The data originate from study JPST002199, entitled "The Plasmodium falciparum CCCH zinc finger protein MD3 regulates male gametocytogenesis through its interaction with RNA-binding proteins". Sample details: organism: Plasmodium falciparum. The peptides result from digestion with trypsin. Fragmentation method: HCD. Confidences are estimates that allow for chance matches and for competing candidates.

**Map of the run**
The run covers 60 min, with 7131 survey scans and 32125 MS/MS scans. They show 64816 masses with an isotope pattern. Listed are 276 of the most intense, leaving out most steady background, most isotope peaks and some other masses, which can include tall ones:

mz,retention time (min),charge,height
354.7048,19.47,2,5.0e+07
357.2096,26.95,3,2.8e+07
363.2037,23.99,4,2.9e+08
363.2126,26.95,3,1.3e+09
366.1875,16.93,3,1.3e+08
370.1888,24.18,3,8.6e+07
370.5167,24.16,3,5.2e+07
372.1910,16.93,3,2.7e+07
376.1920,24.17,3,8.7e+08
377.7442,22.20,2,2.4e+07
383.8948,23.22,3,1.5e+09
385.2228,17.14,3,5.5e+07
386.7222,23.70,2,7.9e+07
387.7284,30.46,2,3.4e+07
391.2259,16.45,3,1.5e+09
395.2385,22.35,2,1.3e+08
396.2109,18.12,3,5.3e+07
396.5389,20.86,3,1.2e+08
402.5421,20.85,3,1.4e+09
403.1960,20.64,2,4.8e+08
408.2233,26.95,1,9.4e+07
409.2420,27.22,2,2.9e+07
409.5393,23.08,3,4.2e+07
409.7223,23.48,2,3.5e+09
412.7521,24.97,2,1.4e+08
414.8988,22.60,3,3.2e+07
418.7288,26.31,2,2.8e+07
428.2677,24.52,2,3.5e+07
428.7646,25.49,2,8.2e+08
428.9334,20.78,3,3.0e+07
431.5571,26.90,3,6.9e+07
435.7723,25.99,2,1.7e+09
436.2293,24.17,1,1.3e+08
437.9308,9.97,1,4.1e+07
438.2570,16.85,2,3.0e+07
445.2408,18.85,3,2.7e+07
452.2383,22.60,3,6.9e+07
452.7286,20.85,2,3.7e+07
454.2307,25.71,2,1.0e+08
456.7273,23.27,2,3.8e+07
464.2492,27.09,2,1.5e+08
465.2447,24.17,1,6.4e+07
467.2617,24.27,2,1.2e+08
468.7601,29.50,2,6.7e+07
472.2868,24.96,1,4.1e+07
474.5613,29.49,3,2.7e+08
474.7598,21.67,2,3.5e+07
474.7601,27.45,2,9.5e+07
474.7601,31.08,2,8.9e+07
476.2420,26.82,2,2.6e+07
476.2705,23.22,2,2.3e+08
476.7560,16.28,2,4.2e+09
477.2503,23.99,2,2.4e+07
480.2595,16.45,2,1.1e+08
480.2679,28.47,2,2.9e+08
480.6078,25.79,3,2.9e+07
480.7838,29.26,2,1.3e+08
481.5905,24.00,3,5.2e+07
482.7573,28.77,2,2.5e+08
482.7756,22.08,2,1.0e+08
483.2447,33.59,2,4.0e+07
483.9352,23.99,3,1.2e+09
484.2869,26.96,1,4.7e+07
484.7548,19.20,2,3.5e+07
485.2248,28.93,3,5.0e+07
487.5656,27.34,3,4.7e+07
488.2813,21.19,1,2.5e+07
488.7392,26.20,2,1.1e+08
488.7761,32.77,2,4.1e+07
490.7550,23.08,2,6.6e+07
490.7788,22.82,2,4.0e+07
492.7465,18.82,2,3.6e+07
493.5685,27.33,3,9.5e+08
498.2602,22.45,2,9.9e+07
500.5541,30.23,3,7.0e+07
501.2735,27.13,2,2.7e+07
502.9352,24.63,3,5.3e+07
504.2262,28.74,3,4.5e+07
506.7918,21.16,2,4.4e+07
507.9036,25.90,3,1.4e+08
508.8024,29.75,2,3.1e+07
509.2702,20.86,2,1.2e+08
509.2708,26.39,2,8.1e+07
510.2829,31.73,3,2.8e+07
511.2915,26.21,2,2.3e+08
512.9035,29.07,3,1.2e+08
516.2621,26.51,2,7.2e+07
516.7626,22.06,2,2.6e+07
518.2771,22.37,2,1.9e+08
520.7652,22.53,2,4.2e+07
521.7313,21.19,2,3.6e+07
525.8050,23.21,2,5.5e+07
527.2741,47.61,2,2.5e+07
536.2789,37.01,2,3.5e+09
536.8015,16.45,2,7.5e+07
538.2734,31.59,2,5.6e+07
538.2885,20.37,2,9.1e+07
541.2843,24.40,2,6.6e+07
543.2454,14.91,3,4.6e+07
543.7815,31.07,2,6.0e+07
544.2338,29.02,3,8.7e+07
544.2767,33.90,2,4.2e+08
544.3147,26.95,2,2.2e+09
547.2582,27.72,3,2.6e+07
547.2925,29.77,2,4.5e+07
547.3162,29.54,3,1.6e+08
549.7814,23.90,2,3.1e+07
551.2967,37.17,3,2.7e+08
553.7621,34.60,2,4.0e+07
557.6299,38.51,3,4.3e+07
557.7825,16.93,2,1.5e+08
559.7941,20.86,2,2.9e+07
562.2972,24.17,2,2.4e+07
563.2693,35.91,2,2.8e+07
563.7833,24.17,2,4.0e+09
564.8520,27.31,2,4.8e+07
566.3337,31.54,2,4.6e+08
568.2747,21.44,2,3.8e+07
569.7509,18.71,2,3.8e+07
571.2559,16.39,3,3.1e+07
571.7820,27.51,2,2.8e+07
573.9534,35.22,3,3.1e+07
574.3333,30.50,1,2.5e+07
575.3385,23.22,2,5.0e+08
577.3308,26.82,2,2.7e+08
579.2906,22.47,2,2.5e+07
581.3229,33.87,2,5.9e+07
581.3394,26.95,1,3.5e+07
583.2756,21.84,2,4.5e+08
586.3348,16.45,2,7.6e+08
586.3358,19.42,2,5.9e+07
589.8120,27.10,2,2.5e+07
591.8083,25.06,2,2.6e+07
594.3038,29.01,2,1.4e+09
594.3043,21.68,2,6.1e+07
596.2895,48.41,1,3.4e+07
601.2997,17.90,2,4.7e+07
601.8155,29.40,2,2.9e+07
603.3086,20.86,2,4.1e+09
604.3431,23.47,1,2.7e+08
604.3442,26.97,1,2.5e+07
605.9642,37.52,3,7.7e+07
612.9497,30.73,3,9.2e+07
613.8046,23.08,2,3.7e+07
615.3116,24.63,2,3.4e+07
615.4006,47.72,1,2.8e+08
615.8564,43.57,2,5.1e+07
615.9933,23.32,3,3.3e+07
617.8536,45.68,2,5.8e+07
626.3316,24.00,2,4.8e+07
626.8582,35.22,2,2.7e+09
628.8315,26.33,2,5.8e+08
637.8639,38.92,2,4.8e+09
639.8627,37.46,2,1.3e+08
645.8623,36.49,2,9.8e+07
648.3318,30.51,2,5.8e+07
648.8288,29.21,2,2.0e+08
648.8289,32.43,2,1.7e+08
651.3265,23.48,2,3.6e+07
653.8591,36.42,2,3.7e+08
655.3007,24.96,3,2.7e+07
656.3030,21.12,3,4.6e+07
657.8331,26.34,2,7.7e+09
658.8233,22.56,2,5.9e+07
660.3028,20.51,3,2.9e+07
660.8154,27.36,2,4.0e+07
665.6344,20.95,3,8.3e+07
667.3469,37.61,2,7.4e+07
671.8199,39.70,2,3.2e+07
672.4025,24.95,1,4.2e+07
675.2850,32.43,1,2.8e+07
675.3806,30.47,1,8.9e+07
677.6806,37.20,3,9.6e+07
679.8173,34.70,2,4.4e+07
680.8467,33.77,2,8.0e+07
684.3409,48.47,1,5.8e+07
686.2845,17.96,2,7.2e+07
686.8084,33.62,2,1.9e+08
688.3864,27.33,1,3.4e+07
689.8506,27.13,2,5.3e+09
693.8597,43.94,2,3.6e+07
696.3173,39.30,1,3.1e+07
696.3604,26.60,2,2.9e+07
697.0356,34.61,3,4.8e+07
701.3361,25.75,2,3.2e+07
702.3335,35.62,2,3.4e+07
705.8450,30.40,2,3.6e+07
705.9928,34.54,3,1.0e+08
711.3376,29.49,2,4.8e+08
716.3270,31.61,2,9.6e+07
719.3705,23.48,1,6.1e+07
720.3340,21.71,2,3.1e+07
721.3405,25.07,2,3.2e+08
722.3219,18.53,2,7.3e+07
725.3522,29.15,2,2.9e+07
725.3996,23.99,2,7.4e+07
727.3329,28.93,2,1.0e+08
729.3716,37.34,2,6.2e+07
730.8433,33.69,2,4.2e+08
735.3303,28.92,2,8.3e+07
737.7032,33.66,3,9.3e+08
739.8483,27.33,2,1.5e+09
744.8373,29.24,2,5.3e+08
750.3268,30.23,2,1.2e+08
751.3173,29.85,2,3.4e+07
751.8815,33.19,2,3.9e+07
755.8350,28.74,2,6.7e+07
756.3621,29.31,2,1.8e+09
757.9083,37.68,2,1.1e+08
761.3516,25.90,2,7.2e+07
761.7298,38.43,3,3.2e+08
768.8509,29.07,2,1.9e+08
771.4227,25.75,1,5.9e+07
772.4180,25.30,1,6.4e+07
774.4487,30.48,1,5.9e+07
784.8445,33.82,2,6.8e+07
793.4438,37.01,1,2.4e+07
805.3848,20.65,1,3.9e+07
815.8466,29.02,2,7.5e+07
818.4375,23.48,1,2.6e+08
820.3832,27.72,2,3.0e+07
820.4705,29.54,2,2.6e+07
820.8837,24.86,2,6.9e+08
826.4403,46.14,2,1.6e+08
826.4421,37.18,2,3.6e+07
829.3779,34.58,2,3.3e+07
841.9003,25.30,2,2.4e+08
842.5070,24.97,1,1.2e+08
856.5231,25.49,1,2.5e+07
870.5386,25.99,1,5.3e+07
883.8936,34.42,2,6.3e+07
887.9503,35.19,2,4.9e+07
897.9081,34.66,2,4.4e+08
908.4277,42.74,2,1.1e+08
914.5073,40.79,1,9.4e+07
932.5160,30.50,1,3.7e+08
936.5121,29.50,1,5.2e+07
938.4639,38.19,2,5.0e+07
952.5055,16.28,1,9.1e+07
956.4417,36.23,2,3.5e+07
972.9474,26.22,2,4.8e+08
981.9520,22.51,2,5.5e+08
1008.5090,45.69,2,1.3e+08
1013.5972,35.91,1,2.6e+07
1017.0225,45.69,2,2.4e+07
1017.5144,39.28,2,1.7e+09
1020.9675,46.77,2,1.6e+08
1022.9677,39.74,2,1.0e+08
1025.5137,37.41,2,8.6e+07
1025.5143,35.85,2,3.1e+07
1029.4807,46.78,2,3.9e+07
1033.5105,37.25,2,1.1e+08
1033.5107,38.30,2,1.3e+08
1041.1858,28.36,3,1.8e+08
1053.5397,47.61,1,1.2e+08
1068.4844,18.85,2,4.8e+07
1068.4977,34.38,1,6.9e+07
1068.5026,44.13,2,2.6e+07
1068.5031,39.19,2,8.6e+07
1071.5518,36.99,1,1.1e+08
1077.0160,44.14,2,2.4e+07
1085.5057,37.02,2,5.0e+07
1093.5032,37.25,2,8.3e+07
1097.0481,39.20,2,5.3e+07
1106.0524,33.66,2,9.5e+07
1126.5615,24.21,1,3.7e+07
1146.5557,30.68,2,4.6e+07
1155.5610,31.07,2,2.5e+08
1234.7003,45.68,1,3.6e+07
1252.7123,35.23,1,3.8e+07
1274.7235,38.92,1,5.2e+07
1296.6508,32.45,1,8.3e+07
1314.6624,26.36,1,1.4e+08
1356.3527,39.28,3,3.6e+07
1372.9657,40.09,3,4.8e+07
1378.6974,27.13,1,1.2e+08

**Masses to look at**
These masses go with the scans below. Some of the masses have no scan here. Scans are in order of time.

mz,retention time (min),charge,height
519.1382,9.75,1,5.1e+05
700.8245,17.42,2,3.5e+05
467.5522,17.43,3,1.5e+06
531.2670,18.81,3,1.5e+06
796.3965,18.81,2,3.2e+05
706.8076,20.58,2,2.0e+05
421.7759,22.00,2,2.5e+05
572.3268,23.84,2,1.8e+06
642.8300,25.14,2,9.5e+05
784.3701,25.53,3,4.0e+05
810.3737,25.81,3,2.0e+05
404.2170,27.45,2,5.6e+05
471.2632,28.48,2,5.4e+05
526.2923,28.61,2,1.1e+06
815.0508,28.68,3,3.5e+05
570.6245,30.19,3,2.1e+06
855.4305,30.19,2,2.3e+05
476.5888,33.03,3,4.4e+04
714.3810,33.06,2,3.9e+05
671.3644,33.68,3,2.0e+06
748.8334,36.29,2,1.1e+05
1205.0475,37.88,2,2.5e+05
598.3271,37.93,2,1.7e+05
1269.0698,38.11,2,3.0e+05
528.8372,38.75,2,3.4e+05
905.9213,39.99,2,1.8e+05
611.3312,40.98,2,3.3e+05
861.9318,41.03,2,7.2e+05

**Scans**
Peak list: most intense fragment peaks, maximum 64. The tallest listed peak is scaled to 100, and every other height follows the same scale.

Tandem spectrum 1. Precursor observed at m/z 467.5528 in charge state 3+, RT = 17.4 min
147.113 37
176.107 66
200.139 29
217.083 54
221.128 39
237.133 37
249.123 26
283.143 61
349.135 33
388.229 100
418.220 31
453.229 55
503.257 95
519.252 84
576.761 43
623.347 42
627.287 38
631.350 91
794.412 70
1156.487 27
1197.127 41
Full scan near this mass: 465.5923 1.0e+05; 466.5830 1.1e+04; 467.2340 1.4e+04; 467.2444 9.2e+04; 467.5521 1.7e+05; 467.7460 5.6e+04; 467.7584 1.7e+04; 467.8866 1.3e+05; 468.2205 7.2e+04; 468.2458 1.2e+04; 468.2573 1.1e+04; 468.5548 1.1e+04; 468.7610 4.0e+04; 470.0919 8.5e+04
Rank 1: FTDDQYKDAAAR
Posterior probability: 0.99
Could also be: n/a
Peaks accounted for:
147.113 37 ?
176.107 66 ?
200.139 29 ?
217.083 54 int(TD)
221.128 39 a2
237.133 37 ?
249.123 26 b2
283.143 61 ?
349.135 33 ?
388.229 100 y4
418.220 31 ?
453.229 55 y8-NH3++
503.257 95 y5
519.252 84 y9++
576.761 43 y10++
623.347 42 ?
627.287 38 y11++
631.350 91 y6
794.412 70 y7
1156.487 27 ?
1197.127 41 ?

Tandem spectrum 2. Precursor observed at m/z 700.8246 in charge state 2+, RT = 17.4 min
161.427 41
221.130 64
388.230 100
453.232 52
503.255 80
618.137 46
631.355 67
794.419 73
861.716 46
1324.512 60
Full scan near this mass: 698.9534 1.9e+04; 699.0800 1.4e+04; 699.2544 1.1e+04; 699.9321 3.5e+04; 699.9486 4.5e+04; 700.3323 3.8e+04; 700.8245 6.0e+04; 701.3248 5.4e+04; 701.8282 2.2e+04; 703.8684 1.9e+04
The same neutral mass as scan 1, in a different charge state and at about the same time. The peaks in common include scan 1's y4, y5, y6 and y7.
Rank 1: FTDDQYKDAAAR
Posterior probability: 0.90
Could also be: n/a
Peaks accounted for:
161.427 41 ?
221.130 64 a2
388.230 100 y4
453.232 52 y8-NH3++
503.255 80 y5
618.137 46 ?
631.355 67 y6
794.419 73 y7
861.716 46 ?
1324.512 60 ?

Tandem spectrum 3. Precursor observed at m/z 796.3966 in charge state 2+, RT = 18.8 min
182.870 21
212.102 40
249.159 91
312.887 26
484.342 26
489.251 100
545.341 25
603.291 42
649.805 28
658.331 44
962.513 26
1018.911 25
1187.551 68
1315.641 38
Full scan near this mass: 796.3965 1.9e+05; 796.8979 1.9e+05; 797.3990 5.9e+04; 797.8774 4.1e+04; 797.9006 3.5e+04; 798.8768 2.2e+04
Rank 1: YIKDNNLQNPNMK
Posterior probability: 0.90
Could also be: n/a
Peaks accounted for:
182.870 21 ?
212.102 40 int(NP)
249.159 91 a2
312.887 26 ?
484.342 26 ?
489.251 100 y4
545.341 25 ?
603.291 42 y5
649.805 28 y11-NH3++
658.331 44 y11++
962.513 26 ?
1018.911 25 ?
1187.551 68 y10
1315.641 38 y11

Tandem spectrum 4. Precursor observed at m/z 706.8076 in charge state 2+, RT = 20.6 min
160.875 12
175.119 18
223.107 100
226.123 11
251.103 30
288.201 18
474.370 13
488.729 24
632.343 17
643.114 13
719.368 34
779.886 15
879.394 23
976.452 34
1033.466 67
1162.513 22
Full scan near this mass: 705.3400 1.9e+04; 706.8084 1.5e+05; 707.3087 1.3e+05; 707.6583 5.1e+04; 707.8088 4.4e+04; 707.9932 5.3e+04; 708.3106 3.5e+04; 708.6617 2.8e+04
Rank 1: SYEGPC[+57.0215]STNELR
Posterior probability: 0.99
Could also be: n/a
Peaks accounted for:
160.875 12 ?
175.119 18 y1
223.107 100 a2
226.123 11 ?
251.103 30 b2
288.201 18 y2
474.370 13 ?
488.729 24 y8++
632.343 17 y5
643.114 13 ?
719.368 34 y6
779.886 15 ?
879.394 23 y7
976.452 34 y8
1033.466 67 y9
1162.513 22 y10

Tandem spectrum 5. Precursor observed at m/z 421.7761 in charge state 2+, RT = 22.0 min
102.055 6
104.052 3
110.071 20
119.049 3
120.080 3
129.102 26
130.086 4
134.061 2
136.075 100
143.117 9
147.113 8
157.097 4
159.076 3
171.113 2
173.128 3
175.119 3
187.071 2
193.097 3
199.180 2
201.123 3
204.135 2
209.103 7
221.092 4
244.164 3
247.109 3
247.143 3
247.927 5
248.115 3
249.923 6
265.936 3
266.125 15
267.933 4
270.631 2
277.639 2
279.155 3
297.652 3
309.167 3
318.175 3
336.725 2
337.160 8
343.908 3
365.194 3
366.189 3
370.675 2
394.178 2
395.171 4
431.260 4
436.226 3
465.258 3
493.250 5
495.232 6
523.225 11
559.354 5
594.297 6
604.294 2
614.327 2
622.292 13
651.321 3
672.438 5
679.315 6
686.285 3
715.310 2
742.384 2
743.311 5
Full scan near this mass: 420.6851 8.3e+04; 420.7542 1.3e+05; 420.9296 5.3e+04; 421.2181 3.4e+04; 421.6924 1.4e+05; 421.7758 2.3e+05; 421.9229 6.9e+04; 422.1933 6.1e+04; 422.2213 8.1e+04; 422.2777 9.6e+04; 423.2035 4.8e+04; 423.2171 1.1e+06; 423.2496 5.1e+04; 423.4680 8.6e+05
Rank 1: GLIKLNGK
Posterior probability: 0.90
Could also be: n/a
Peaks accounted for:
102.055 6 ?
104.052 3 ?
110.071 20 ?
119.049 3 ?
120.080 3 ?
129.102 26 y1-H2O
130.086 4 y1-NH3
134.061 2 ?
136.075 100 ?
143.117 9 a2
147.113 8 y1
157.097 4 ?
159.076 3 ?
171.113 2 b2
173.128 3 ?
175.119 3 ?
187.071 2 ?
193.097 3 ?
199.180 2 ?
201.123 3 ?
204.135 2 y2
209.103 7 ?
221.092 4 ?
244.164 3 ?
247.109 3 ?
247.143 3 ?
247.927 5 ?
248.115 3 ?
249.923 6 ?
265.936 3 ?
266.125 15 ?
267.933 4 ?
270.631 2 ?
277.639 2 ?
279.155 3 ?
297.652 3 ?
309.167 3 ?
318.175 3 y3
336.725 2 y6++
337.160 8 ?
343.908 3 ?
365.194 3 ?
366.189 3 ?
370.675 2 ?
394.178 2 ?
395.171 4 ?
431.260 4 y4
436.226 3 ?
465.258 3 ?
493.250 5 ?
495.232 6 ?
523.225 11 ?
559.354 5 y5
594.297 6 ?
604.294 2 ?
614.327 2 ?
622.292 13 ?
651.321 3 ?
672.438 5 y6
679.315 6 ?
686.285 3 ?
715.310 2 ?
742.384 2 ?
743.311 5 ?

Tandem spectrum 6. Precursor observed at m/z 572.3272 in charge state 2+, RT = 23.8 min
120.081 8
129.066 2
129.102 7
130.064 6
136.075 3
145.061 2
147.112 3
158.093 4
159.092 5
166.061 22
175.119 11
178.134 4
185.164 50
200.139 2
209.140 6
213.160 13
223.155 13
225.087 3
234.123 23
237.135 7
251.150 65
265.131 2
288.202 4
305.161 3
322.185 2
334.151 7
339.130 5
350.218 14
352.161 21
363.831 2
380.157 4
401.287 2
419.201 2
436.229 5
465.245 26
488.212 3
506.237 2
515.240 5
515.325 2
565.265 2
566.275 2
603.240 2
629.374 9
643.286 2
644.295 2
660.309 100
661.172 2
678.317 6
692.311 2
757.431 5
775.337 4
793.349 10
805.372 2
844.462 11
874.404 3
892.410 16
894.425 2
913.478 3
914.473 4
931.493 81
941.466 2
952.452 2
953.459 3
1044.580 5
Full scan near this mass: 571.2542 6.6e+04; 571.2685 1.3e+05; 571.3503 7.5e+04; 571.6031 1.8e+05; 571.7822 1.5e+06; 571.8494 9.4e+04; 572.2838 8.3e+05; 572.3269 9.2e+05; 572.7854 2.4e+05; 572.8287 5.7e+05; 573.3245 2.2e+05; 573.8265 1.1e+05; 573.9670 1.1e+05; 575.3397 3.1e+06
Rank 1: VISSQNNILR
Posterior probability: 0.99
Could also be: n/a
Peaks accounted for:
120.081 8 ?
129.066 2 ?
129.102 7 ?
130.064 6 ?
136.075 3 ?
145.061 2 ?
147.112 3 ?
158.093 4 y1-NH3
159.092 5 ?
166.061 22 ?
175.119 11 y1
178.134 4 ?
185.164 50 a2
200.139 2 ?
209.140 6 ?
213.160 13 b2
223.155 13 ?
225.087 3 ?
234.123 23 ?
237.135 7 ?
251.150 65 ?
265.131 2 ?
288.202 4 y2
305.161 3 ?
322.185 2 ?
334.151 7 ?
339.130 5 ?
350.218 14 ?
352.161 21 ?
363.831 2 ?
380.157 4 ?
401.287 2 y3
419.201 2 ?
436.229 5 ?
465.245 26 ?
488.212 3 ?
506.237 2 ?
515.240 5 ?
515.325 2 y4
565.265 2 ?
566.275 2 ?
603.240 2 ?
629.374 9 y5
643.286 2 ?
644.295 2 ?
660.309 100 ?
661.172 2 ?
678.317 6 ?
692.311 2 ?
757.431 5 y6
775.337 4 ?
793.349 10 ?
805.372 2 ?
844.462 11 y7
874.404 3 ?
892.410 16 ?
894.425 2 ?
913.478 3 y8-H2O
914.473 4 y8-NH3
931.493 81 y8
941.466 2 ?
952.452 2 ?
953.459 3 ?
1044.580 5 y9

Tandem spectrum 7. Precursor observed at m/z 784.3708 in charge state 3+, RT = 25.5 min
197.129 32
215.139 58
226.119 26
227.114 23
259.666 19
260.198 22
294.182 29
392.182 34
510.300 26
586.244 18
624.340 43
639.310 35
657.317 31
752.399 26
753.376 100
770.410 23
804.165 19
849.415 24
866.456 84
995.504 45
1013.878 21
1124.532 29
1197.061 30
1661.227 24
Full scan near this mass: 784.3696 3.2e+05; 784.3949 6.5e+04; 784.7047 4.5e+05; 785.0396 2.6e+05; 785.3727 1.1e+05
Rank 1: EINKGDINNDNEEIENSYIK
Posterior probability: 0.90
Could also be: n/a
Peaks accounted for:
197.129 32 ?
215.139 58 a2
226.119 26 ?
227.114 23 ?
259.666 19 ?
260.198 22 y2
294.182 29 ?
392.182 34 ?
510.300 26 y4
586.244 18 ?
624.340 43 y5
639.310 35 b6-H2O
657.317 31 b6
752.399 26 b7-H2O
753.376 100 y6
770.410 23 b7
804.165 19 ?
849.415 24 ?
866.456 84 y7
995.504 45 y8
1013.878 21 ?
1124.532 29 y9
1197.061 30 ?
1661.227 24 ?

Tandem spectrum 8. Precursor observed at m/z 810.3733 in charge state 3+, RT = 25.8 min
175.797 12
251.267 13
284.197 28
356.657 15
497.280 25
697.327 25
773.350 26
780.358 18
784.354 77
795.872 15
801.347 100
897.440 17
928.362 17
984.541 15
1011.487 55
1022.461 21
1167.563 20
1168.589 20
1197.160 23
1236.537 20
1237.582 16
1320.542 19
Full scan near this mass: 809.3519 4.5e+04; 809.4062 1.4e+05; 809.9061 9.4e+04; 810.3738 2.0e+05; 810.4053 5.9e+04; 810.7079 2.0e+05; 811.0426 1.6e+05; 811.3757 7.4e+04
Rank 1: REDNNTAPYNSGVNLSSSSNFR
Posterior probability: 0.90
Could also be: n/a
Peaks accounted for:
175.797 12 ?
251.267 13 ?
284.197 28 ?
356.657 15 b6-H2O++
497.280 25 ?
697.327 25 y6
773.350 26 a7
780.358 18 ?
784.354 77 y7
795.872 15 ?
801.347 100 b7
897.440 17 y8
928.362 17 ?
984.541 15 ?
1011.487 55 y9
1022.461 21 ?
1167.563 20 y11
1168.589 20 ?
1197.160 23 ?
1236.537 20 ?
1237.582 16 y12-NH3
1320.542 19 ?

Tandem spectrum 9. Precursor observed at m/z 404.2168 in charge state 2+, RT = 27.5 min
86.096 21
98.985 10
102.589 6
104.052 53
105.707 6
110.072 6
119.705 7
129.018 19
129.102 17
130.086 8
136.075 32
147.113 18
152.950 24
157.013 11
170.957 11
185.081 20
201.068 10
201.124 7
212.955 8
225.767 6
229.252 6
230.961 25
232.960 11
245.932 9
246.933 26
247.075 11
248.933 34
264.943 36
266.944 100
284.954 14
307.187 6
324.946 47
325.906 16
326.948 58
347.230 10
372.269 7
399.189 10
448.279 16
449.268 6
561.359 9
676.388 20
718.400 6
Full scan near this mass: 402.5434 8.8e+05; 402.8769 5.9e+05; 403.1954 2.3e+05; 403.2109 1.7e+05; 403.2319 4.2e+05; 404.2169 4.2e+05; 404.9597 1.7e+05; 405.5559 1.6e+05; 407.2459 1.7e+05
Rank 1: MDLTSLK
Posterior probability: 0.99
Could also be: n/a
Peaks accounted for:
86.096 21 imm L/I
98.985 10 ?
102.589 6 ?
104.052 53 imm M
105.707 6 ?
110.072 6 ?
119.705 7 ?
129.018 19 ?
129.102 17 y1-H2O
130.086 8 y1-NH3
136.075 32 ?
147.113 18 y1
152.950 24 ?
157.013 11 ?
170.957 11 ?
185.081 20 ?
201.068 10 ?
201.124 7 ?
212.955 8 ?
225.767 6 ?
229.252 6 ?
230.961 25 ?
232.960 11 ?
245.932 9 ?
246.933 26 ?
247.075 11 b2
248.933 34 ?
264.943 36 ?
266.944 100 ?
284.954 14 ?
307.187 6 ?
324.946 47 ?
325.906 16 ?
326.948 58 ?
347.230 10 y3
372.269 7 ?
399.189 10 ?
448.279 16 y4
449.268 6 ?
561.359 9 y5
676.388 20 y6
718.400 6 ?

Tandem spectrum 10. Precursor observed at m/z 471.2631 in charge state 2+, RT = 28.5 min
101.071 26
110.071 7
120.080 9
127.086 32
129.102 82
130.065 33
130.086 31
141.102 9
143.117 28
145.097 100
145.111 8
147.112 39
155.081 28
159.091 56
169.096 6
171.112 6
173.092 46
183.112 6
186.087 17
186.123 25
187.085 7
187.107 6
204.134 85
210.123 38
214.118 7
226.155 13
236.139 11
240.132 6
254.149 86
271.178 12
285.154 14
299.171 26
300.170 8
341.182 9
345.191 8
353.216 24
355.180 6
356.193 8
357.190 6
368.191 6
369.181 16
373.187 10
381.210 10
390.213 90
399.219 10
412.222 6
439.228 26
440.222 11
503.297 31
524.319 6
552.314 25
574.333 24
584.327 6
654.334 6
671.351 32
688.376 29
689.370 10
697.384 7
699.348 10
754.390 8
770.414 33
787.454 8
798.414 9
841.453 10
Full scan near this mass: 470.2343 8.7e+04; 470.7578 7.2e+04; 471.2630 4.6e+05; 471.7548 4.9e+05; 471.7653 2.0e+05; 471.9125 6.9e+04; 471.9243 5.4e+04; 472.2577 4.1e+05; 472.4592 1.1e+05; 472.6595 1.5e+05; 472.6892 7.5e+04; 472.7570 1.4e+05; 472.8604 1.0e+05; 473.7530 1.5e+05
Rank 1: T[-18.0106]AVNALWGK
Posterior probability: 0.85
Could also be: something else (prob. 0.15)
Peaks accounted for:
101.071 26 ?
110.071 7 ?
120.080 9 ?
127.086 32 a2
129.102 82 y1-H2O
130.065 33 ?
130.086 31 y1-NH3
141.102 9 ?
143.117 28 int(AV-CO)
145.097 100 ?
145.111 8 ?
147.112 39 y1
155.081 28 b2
159.091 56 imm W
169.096 6 ?
171.112 6 int(AV)
173.092 46 ?
183.112 6 ?
186.087 17 int(NA)
186.123 25 y2-H2O
187.085 7 ?
187.107 6 y2-NH3
204.134 85 y2
210.123 38 ?
214.118 7 int(VN)
226.155 13 a3
236.139 11 b3-H2O
240.132 6 ?
254.149 86 b3
271.178 12 ?
285.154 14 int(AVN)
299.171 26 int(NAL)
300.170 8 int(LW)
341.182 9 ?
345.191 8 ?
353.216 24 ?
355.180 6 ?
356.193 8 int(AVNA)
357.190 6 int(LWG)
368.191 6 b4
369.181 16 ?
373.187 10 y3-NH3
381.210 10 ?
390.213 90 y3
399.219 10 ?
412.222 6 ?
439.228 26 b5
440.222 11 ?
503.297 31 y4
524.319 6 a6
552.314 25 b6
574.333 24 y5
584.327 6 ?
654.334 6 ?
671.351 32 y6-NH3
688.376 29 y6
689.370 10 ?
697.384 7 ?
699.348 10 ?
754.390 8 ?
770.414 33 y7-NH3
787.454 8 ?
798.414 9 ?
841.453 10 y8-NH3

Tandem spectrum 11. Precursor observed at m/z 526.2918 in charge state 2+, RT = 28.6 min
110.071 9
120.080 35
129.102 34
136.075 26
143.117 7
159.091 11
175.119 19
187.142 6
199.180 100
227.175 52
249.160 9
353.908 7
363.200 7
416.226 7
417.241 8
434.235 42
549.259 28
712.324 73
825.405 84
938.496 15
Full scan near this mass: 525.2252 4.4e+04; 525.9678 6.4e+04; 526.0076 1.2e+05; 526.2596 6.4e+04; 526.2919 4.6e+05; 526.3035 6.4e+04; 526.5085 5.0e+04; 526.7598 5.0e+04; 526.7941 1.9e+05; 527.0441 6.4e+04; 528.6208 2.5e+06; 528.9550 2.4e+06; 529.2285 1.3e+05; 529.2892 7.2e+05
Rank 1: LLIYDASTR
Posterior probability: 0.99
Could also be: n/a
Peaks accounted for:
110.071 9 ?
120.080 35 ?
129.102 34 ?
136.075 26 imm Y
143.117 7 ?
159.091 11 ?
175.119 19 y1
187.142 6 ?
199.180 100 a2
227.175 52 b2
249.160 9 ?
353.908 7 ?
363.200 7 y3
416.226 7 y4-H2O
417.241 8 ?
434.235 42 y4
549.259 28 y5
712.324 73 y6
825.405 84 y7
938.496 15 y8

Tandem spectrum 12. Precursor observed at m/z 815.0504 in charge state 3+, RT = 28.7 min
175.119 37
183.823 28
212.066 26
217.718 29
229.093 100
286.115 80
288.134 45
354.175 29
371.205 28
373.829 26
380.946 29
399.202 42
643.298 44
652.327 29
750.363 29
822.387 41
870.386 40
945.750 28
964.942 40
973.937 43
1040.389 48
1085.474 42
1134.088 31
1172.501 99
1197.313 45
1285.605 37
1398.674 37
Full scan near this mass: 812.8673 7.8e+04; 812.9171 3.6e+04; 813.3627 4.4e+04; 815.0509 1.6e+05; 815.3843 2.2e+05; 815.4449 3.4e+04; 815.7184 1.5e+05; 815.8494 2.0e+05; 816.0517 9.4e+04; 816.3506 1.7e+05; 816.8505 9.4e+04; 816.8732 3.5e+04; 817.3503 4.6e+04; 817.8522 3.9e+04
Rank 1: NNGLVGNMSGTIISTNHSNNNER
Posterior probability: 0.99
Could also be: n/a
Peaks accounted for:
175.119 37 y1
183.823 28 ?
212.066 26 b2-NH3
217.718 29 ?
229.093 100 b2
286.115 80 b3
288.134 45 ?
354.175 29 ?
371.205 28 a4
373.829 26 ?
380.946 29 ?
399.202 42 b4
643.298 44 y11++
652.327 29 ?
750.363 29 y13++
822.387 41 y15++
870.386 40 y7
945.750 28 ?
964.942 40 y18-NH3++
973.937 43 ?
1040.389 48 ?
1085.474 42 y9
1134.088 31 ?
1172.501 99 y10
1197.313 45 ?
1285.605 37 y11
1398.674 37 y12

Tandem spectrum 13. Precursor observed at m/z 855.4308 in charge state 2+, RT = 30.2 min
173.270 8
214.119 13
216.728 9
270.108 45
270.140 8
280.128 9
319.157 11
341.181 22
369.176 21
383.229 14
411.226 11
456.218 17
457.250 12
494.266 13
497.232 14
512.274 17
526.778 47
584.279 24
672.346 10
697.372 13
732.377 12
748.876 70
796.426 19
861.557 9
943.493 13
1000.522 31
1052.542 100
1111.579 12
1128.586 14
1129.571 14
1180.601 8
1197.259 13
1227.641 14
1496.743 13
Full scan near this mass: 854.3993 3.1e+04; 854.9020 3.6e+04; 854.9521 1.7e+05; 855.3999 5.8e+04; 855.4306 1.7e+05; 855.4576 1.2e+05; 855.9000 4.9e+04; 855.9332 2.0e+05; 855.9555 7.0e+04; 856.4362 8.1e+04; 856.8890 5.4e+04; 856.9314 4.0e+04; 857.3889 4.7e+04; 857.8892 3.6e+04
Rank 1: VNPGDVQGFVIGAHGDK
Posterior probability: 0.99
Could also be: n/a
Peaks accounted for:
173.270 8 ?
214.119 13 b2
216.728 9 ?
270.108 45 int(PGD)
270.140 8 ?
280.128 9 ?
319.157 11 y3
341.181 22 ?
369.176 21 int(PGDV)
383.229 14 ?
411.226 11 ?
456.218 17 y4
457.250 12 ?
494.266 13 ?
497.232 14 int(PGDVQ)
512.274 17 ?
526.778 47 ?
584.279 24 y6
672.346 10 ?
697.372 13 y7
732.377 12 ?
748.876 70 y15++
796.426 19 y8
861.557 9 ?
943.493 13 y9
1000.522 31 y10
1052.542 100 ?
1111.579 12 ?
1128.586 14 y11
1129.571 14 ?
1180.601 8 ?
1197.259 13 ?
1227.641 14 y12
1496.743 13 y15

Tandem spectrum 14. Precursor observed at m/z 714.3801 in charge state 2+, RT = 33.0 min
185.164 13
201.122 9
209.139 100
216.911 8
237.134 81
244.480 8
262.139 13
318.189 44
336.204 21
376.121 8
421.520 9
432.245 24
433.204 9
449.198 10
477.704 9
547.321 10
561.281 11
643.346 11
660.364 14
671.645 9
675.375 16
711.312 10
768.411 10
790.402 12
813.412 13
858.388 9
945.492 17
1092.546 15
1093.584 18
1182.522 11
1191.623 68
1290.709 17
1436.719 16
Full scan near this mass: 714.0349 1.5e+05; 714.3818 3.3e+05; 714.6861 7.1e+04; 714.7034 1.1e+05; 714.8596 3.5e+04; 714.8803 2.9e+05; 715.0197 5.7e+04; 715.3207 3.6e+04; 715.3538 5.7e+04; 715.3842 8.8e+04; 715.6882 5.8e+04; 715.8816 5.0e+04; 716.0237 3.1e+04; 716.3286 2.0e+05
Rank 1: HVVFGEVVEGLDK
Posterior probability: 0.99
Could also be: n/a
Peaks accounted for:
185.164 13 ?
201.122 9 ?
209.139 100 a2
216.911 8 ?
237.134 81 b2
244.480 8 ?
262.139 13 y2
318.189 44 b3-H2O
336.204 21 b3
376.121 8 ?
421.520 9 ?
432.245 24 y4
433.204 9 ?
449.198 10 ?
477.704 9 ?
547.321 10 ?
561.281 11 y5
643.346 11 ?
660.364 14 y6
671.645 9 ?
675.375 16 ?
711.312 10 ?
768.411 10 b7
790.402 12 ?
813.412 13 ?
858.388 9 ?
945.492 17 y9
1092.546 15 y10
1093.584 18 ?
1182.522 11 ?
1191.623 68 y11
1290.709 17 y12
1436.719 16 ?

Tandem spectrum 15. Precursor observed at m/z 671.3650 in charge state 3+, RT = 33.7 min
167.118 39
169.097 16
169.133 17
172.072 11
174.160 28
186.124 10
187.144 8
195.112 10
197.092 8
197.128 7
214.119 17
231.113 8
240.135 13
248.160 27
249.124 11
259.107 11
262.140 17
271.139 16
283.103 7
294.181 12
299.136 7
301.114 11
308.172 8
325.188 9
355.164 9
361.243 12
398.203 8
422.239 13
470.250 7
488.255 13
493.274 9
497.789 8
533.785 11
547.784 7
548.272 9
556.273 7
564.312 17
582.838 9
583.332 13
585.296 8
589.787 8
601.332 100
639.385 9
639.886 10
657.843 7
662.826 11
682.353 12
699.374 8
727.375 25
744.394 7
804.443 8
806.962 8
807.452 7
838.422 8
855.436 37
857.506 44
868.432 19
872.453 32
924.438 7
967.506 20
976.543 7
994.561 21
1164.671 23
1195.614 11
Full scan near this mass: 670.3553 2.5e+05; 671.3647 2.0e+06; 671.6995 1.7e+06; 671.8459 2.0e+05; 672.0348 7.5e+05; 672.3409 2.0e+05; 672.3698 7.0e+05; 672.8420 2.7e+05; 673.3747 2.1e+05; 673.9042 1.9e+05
Rank 1: VNGESTFIGIHPSNVVLTK
Posterior probability: 0.65
Could also be: VNGESTFIGIHPSNVVITK (prob. 0.30)
Peaks accounted for (best match):
167.118 39 ?
169.097 16 ?
169.133 17 ?
172.072 11 ?
174.160 28 ?
186.124 10 a2
187.144 8 ?
195.112 10 ?
197.092 8 b2-NH3
197.128 7 ?
214.119 17 b2
231.113 8 ?
240.135 13 ?
248.160 27 y2
249.124 11 ?
259.107 11 ?
262.140 17 ?
271.139 16 b3
283.103 7 int(NGE-H2O)
294.181 12 ?
299.136 7 int(PSN)
301.114 11 int(NGE)
308.172 8 int(GIH)
325.188 9 ?
355.164 9 ?
361.243 12 y3
398.203 8 int(PSNV)
422.239 13 ?
470.250 7 ?
488.255 13 ?
493.274 9 ?
497.789 8 y9++
533.785 11 ?
547.784 7 ?
548.272 9 ?
556.273 7 ?
564.312 17 ?
582.838 9 y11++
583.332 13 ?
585.296 8 ?
589.787 8 ?
601.332 100 ?
639.385 9 y12++
639.886 10 y12++ isotope
657.843 7 ?
662.826 11 ?
682.353 12 ?
699.374 8 ?
727.375 25 ?
744.394 7 ?
804.443 8 ?
806.962 8 y15++
807.452 7 ?
838.422 8 ?
855.436 37 ?
857.506 44 y8
868.432 19 ?
872.453 32 ?
924.438 7 ?
967.506 20 ?
976.543 7 y9-H2O
994.561 21 y9
1164.671 23 y11
1195.614 11 ?

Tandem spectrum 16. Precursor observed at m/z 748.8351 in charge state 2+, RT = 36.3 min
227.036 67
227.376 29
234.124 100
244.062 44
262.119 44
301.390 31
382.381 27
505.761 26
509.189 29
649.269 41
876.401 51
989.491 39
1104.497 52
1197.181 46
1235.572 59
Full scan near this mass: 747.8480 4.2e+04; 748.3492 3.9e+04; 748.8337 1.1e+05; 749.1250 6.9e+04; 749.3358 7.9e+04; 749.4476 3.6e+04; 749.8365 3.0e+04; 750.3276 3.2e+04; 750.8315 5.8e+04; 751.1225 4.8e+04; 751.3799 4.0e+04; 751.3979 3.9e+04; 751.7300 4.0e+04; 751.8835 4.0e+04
Rank 1: NFMDININDMNR
Posterior probability: 0.90
Could also be: n/a
Peaks accounted for:
227.036 67 ?
227.376 29 ?
234.124 100 a2
244.062 44 ?
262.119 44 b2
301.390 31 ?
382.381 27 ?
505.761 26 ?
509.189 29 ?
649.269 41 y5
876.401 51 y7
989.491 39 y8
1104.497 52 y9
1197.181 46 ?
1235.572 59 y10

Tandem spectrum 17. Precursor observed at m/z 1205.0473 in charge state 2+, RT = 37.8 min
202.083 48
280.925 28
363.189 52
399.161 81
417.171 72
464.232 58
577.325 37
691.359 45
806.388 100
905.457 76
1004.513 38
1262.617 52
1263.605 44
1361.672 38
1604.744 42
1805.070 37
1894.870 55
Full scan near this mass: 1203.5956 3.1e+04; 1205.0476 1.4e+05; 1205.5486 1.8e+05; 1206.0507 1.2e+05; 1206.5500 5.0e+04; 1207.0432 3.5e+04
Rank 1: NSNTVDSSENVEEVVDNLTSEK
Posterior probability: 0.99
Could also be: n/a
Peaks accounted for:
202.083 48 b2
280.925 28 ?
363.189 52 y3
399.161 81 b4-H2O
417.171 72 b4
464.232 58 y4
577.325 37 y5
691.359 45 y6
806.388 100 y7
905.457 76 y8
1004.513 38 y9
1262.617 52 y11
1263.605 44 ?
1361.672 38 y12
1604.744 42 y14
1805.070 37 ?
1894.870 55 ?

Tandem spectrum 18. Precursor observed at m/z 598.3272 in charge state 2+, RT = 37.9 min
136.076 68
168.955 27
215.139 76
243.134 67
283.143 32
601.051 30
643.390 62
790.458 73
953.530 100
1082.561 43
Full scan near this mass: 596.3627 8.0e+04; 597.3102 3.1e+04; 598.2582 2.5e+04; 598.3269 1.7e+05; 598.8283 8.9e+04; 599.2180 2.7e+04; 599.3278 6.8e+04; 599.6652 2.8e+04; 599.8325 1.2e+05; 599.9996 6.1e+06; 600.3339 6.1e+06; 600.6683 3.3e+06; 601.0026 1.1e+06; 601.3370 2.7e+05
Rank 1: IEYFQNLLR
Posterior probability: 0.99
Could also be: n/a
Peaks accounted for:
136.076 68 imm Y
168.955 27 ?
215.139 76 a2
243.134 67 b2
283.143 32 ?
601.051 30 ?
643.390 62 y5
790.458 73 y6
953.530 100 y7
1082.561 43 y8

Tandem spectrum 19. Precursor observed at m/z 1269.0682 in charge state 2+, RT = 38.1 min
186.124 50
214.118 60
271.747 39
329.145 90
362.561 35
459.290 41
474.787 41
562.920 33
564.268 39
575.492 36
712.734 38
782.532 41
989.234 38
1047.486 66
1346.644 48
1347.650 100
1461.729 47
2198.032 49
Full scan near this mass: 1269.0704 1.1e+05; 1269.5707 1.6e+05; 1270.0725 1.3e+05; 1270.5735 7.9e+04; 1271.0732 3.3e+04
Rank 1: NVDMTEEMQIDAIDC[+57.0215]ANQALQK
Posterior probability: 0.60
Could also be: something else (prob. 0.40)
Peaks accounted for:
186.124 50 a2
214.118 60 b2
271.747 39 ?
329.145 90 b3
362.561 35 ?
459.290 41 y4
474.787 41 ?
562.920 33 ?
564.268 39 ?
575.492 36 ?
712.734 38 ?
782.532 41 ?
989.234 38 ?
1047.486 66 y9
1346.644 48 y12
1347.650 100 ?
1461.729 47 ?
2198.032 49 ?

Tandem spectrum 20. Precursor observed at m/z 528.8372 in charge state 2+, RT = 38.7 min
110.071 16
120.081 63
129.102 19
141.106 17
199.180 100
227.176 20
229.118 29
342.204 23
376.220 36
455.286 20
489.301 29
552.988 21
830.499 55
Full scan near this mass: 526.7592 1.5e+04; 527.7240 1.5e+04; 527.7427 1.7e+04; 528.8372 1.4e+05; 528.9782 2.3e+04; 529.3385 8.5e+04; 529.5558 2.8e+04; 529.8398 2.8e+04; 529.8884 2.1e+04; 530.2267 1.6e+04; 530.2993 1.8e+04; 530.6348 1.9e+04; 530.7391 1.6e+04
Rank 1: LLDLLITQK
Posterior probability: 0.99
Could also be: n/a
Peaks accounted for:
110.071 16 ?
120.081 63 ?
129.102 19 y1-H2O
141.106 17 ?
199.180 100 a2
227.176 20 b2
229.118 29 int(LD)
342.204 23 b3
376.220 36 y3
455.286 20 b4
489.301 29 y4
552.988 21 ?
830.499 55 y7

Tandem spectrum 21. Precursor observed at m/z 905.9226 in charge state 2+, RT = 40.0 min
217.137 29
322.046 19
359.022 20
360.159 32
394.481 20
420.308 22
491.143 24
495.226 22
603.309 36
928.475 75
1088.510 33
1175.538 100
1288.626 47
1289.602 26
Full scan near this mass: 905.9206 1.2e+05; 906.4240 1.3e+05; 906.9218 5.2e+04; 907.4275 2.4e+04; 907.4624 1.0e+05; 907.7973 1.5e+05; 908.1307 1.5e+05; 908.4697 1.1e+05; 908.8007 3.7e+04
Rank 1: IMDYLSC[+57.0215]PLDDVVDR
Posterior probability: 0.90
Could also be: n/a
Peaks accounted for:
217.137 29 a2
322.046 19 ?
359.022 20 ?
360.159 32 b3
394.481 20 ?
420.308 22 ?
491.143 24 ?
495.226 22 ?
603.309 36 y5
928.475 75 y8
1088.510 33 y9
1175.538 100 y10
1288.626 47 y11
1289.602 26 ?

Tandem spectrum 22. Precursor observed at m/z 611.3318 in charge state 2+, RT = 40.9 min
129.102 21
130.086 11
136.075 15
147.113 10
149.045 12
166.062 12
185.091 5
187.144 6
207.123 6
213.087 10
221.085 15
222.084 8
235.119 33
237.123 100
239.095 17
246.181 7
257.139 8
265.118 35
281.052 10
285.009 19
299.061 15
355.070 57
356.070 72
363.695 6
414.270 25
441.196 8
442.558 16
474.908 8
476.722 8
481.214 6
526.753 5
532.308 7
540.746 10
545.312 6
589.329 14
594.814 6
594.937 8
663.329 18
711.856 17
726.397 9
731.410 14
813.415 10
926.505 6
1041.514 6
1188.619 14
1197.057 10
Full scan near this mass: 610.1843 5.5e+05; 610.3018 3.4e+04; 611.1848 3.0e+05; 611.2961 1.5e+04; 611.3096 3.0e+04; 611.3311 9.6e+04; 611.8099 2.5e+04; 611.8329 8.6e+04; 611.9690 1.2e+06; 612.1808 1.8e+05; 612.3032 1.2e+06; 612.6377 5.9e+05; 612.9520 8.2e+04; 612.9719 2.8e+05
Rank 1: unassigned

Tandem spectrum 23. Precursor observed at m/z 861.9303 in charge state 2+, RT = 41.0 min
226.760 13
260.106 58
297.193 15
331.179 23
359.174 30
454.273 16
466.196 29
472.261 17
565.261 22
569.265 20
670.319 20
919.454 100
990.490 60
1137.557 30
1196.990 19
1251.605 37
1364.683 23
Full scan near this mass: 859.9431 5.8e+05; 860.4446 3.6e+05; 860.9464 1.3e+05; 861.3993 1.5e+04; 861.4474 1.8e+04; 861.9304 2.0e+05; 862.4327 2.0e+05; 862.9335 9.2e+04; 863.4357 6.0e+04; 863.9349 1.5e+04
Rank 1: AGMVLNFAPSAVVSECK
Posterior probability: 0.99
Could also be: n/a
Peaks accounted for:
226.760 13 ?
260.106 58 b3
297.193 15 ?
331.179 23 a4
359.174 30 b4
454.273 16 ?
466.196 29 y4
472.261 17 b5
565.261 22 y5
569.265 20 ?
670.319 20 ?
919.454 100 y9
990.490 60 y10
1137.557 30 y11
1196.990 19 ?
1251.605 37 y12
1364.683 23 y13

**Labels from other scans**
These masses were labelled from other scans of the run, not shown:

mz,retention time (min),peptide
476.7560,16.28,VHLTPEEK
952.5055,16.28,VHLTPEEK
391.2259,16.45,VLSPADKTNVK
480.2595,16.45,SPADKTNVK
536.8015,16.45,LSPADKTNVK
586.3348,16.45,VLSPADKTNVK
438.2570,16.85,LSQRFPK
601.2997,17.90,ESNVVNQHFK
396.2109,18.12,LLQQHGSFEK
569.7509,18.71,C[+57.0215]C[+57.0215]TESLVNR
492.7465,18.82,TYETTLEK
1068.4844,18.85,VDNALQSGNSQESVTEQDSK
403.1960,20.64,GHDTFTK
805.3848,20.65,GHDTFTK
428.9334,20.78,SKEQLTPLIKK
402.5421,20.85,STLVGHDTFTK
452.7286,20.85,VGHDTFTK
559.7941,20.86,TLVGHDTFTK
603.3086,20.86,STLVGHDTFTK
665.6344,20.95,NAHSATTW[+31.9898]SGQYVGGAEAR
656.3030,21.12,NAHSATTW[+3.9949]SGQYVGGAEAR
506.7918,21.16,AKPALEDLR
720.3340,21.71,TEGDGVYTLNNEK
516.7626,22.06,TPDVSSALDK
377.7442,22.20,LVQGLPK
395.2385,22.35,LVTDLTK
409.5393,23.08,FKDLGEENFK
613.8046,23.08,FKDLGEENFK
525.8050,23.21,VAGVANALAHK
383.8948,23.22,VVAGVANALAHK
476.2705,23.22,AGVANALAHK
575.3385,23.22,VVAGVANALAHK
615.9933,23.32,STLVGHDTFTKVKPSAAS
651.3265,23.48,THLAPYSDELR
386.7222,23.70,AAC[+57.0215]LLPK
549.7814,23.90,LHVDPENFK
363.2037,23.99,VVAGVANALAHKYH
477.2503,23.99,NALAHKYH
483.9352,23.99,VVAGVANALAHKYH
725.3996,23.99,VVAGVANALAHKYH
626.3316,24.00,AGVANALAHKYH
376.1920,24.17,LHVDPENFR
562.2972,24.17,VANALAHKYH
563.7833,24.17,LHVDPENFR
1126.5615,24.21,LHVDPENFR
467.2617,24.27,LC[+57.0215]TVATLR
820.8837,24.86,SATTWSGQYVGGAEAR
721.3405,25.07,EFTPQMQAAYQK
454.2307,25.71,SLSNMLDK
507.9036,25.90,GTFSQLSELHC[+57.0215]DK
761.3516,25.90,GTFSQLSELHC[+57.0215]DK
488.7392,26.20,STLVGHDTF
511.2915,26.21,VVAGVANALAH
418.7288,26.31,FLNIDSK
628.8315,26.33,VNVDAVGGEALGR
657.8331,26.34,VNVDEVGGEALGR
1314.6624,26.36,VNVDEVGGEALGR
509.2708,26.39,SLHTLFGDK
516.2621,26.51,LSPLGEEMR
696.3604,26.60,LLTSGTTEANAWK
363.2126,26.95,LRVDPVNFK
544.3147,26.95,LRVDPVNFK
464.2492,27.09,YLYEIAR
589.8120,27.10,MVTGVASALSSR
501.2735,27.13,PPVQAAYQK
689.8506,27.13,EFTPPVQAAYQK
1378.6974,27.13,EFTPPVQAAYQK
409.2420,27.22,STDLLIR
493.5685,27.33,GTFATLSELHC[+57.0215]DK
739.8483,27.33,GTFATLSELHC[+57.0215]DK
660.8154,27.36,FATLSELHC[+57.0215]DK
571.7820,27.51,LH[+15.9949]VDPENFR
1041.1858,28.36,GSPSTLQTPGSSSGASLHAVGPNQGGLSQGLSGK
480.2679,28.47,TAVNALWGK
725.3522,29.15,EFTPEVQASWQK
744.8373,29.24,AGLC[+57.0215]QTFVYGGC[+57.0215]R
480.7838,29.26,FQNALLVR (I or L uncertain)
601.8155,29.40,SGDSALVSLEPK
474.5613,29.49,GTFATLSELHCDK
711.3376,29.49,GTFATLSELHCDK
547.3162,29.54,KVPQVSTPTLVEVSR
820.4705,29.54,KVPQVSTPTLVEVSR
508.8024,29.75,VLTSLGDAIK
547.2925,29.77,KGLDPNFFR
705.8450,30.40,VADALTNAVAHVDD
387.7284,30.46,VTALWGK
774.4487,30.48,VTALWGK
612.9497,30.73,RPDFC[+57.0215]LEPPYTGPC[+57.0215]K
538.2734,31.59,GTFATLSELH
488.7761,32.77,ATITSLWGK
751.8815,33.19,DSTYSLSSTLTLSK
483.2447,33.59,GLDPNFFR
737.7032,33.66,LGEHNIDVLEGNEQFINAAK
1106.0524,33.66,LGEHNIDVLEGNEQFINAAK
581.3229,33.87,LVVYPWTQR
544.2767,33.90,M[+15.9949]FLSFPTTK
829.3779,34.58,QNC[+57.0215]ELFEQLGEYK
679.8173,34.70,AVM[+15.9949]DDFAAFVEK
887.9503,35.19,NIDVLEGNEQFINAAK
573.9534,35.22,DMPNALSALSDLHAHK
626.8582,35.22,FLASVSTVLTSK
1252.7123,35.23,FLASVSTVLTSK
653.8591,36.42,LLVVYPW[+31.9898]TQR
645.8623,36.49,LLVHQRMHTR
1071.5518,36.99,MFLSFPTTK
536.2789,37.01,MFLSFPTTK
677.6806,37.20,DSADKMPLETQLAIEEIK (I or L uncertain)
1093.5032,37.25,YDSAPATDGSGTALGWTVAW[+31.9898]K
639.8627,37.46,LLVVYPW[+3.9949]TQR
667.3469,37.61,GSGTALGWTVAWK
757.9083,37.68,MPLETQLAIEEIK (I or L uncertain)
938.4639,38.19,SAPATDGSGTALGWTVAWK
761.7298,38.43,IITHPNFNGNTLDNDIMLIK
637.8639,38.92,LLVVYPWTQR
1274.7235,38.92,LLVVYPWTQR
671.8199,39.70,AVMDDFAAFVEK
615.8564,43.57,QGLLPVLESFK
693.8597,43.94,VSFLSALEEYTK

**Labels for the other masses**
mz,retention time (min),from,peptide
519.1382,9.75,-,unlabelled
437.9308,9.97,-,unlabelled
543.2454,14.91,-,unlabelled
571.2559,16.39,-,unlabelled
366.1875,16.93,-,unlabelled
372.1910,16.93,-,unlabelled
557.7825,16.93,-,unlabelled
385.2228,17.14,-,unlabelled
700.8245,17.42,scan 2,FTDDQYKDAAAR
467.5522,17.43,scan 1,FTDDQYKDAAAR
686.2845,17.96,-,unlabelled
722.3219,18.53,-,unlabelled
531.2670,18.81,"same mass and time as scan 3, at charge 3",YIKDNNLQNPNMK
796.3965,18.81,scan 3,YIKDNNLQNPNMK
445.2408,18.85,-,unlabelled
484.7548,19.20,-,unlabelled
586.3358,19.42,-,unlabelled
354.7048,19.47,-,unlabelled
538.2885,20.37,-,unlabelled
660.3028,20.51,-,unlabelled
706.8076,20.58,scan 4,SYEGPC[+57.0215]STNELR
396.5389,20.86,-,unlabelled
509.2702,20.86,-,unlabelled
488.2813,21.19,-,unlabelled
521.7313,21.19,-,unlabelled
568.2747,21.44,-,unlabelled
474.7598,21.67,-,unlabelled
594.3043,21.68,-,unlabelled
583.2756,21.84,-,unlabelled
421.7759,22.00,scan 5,GLIKLNGK
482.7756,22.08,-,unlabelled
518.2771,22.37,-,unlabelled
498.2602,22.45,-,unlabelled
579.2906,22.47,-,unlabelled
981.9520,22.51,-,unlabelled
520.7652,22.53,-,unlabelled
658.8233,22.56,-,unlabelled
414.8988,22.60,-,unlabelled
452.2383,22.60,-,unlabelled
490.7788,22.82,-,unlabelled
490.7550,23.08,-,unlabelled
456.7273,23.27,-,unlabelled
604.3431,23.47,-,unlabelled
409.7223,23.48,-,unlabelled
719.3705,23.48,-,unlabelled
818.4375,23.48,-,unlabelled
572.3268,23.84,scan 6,VISSQNNILR
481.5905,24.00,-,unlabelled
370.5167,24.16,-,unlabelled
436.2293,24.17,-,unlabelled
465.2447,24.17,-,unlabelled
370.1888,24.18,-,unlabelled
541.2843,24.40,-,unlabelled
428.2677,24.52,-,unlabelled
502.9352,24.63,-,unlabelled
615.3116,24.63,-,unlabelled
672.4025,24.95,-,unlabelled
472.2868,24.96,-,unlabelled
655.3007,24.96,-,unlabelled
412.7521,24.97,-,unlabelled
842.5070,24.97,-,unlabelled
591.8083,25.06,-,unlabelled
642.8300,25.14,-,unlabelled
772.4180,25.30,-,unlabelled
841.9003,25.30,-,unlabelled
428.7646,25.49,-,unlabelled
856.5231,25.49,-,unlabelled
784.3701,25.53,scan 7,EINKGDINNDNEEIENSYIK
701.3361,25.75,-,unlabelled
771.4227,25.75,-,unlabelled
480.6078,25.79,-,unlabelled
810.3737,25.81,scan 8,REDNNTAPYNSGVNLSSSSNFR
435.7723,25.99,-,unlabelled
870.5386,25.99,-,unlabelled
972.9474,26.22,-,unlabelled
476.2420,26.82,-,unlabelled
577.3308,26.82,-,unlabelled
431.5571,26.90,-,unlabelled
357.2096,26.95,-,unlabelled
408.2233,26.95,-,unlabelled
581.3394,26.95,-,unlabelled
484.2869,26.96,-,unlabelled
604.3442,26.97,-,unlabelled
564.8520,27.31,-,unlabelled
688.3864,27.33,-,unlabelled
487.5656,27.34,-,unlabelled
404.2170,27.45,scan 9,MDLTSLK
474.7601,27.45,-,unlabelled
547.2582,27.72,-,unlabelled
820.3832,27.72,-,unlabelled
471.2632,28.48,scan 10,T[-18.0106]AVNALWGK
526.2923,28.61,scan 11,LLIYDASTR
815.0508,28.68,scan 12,NNGLVGNMSGTIISTNHSNNNER
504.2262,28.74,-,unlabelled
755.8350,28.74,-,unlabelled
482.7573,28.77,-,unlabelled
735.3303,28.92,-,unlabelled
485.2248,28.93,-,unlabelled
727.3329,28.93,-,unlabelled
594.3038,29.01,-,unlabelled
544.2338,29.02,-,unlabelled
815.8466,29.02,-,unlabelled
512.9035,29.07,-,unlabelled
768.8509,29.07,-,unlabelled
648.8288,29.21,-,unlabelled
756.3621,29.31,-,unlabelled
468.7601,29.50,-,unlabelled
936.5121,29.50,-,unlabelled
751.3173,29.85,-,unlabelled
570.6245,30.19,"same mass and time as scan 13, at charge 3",VNPGDVQGFVIGAHGDK
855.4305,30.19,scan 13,VNPGDVQGFVIGAHGDK
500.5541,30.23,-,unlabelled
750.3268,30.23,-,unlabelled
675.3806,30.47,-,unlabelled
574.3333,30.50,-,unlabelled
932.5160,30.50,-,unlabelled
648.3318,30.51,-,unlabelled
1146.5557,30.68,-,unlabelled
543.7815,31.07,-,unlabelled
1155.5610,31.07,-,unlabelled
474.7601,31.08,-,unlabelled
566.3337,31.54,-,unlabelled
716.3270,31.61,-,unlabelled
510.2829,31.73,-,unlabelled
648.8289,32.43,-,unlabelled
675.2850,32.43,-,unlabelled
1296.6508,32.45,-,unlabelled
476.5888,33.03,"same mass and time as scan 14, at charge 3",HVVFGEVVEGLDK
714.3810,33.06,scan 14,HVVFGEVVEGLDK
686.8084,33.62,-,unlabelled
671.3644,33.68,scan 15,VNGESTFIGIHPSNVVLTK (I or L uncertain)
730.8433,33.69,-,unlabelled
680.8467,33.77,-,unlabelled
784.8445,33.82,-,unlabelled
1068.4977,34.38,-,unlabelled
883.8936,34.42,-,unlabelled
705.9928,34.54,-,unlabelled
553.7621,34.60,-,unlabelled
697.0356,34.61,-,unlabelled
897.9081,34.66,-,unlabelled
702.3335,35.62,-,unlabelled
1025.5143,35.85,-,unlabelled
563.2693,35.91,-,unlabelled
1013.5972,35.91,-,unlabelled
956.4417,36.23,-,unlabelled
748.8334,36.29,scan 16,NFMDININDMNR
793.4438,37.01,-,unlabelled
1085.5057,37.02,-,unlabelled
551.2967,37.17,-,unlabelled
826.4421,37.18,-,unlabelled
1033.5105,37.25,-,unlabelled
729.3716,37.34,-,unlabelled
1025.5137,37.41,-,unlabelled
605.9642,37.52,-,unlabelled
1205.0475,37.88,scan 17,NSNTVDSSENVEEVVDNLTSEK
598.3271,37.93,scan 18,IEYFQNLLR
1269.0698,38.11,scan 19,NVDMTEEMQIDAIDC[+57.0215]ANQALQK (uncertain)
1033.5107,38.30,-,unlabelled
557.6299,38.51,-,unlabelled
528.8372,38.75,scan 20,LLDLLITQK
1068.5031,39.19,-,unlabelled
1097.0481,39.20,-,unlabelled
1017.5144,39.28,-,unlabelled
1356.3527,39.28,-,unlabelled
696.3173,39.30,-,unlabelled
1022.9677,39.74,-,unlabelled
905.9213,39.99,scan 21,IMDYLSC[+57.0215]PLDDVVDR
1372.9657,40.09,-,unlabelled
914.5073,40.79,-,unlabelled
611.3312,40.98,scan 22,unlabelled
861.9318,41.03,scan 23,AGMVLNFAPSAVVSECK
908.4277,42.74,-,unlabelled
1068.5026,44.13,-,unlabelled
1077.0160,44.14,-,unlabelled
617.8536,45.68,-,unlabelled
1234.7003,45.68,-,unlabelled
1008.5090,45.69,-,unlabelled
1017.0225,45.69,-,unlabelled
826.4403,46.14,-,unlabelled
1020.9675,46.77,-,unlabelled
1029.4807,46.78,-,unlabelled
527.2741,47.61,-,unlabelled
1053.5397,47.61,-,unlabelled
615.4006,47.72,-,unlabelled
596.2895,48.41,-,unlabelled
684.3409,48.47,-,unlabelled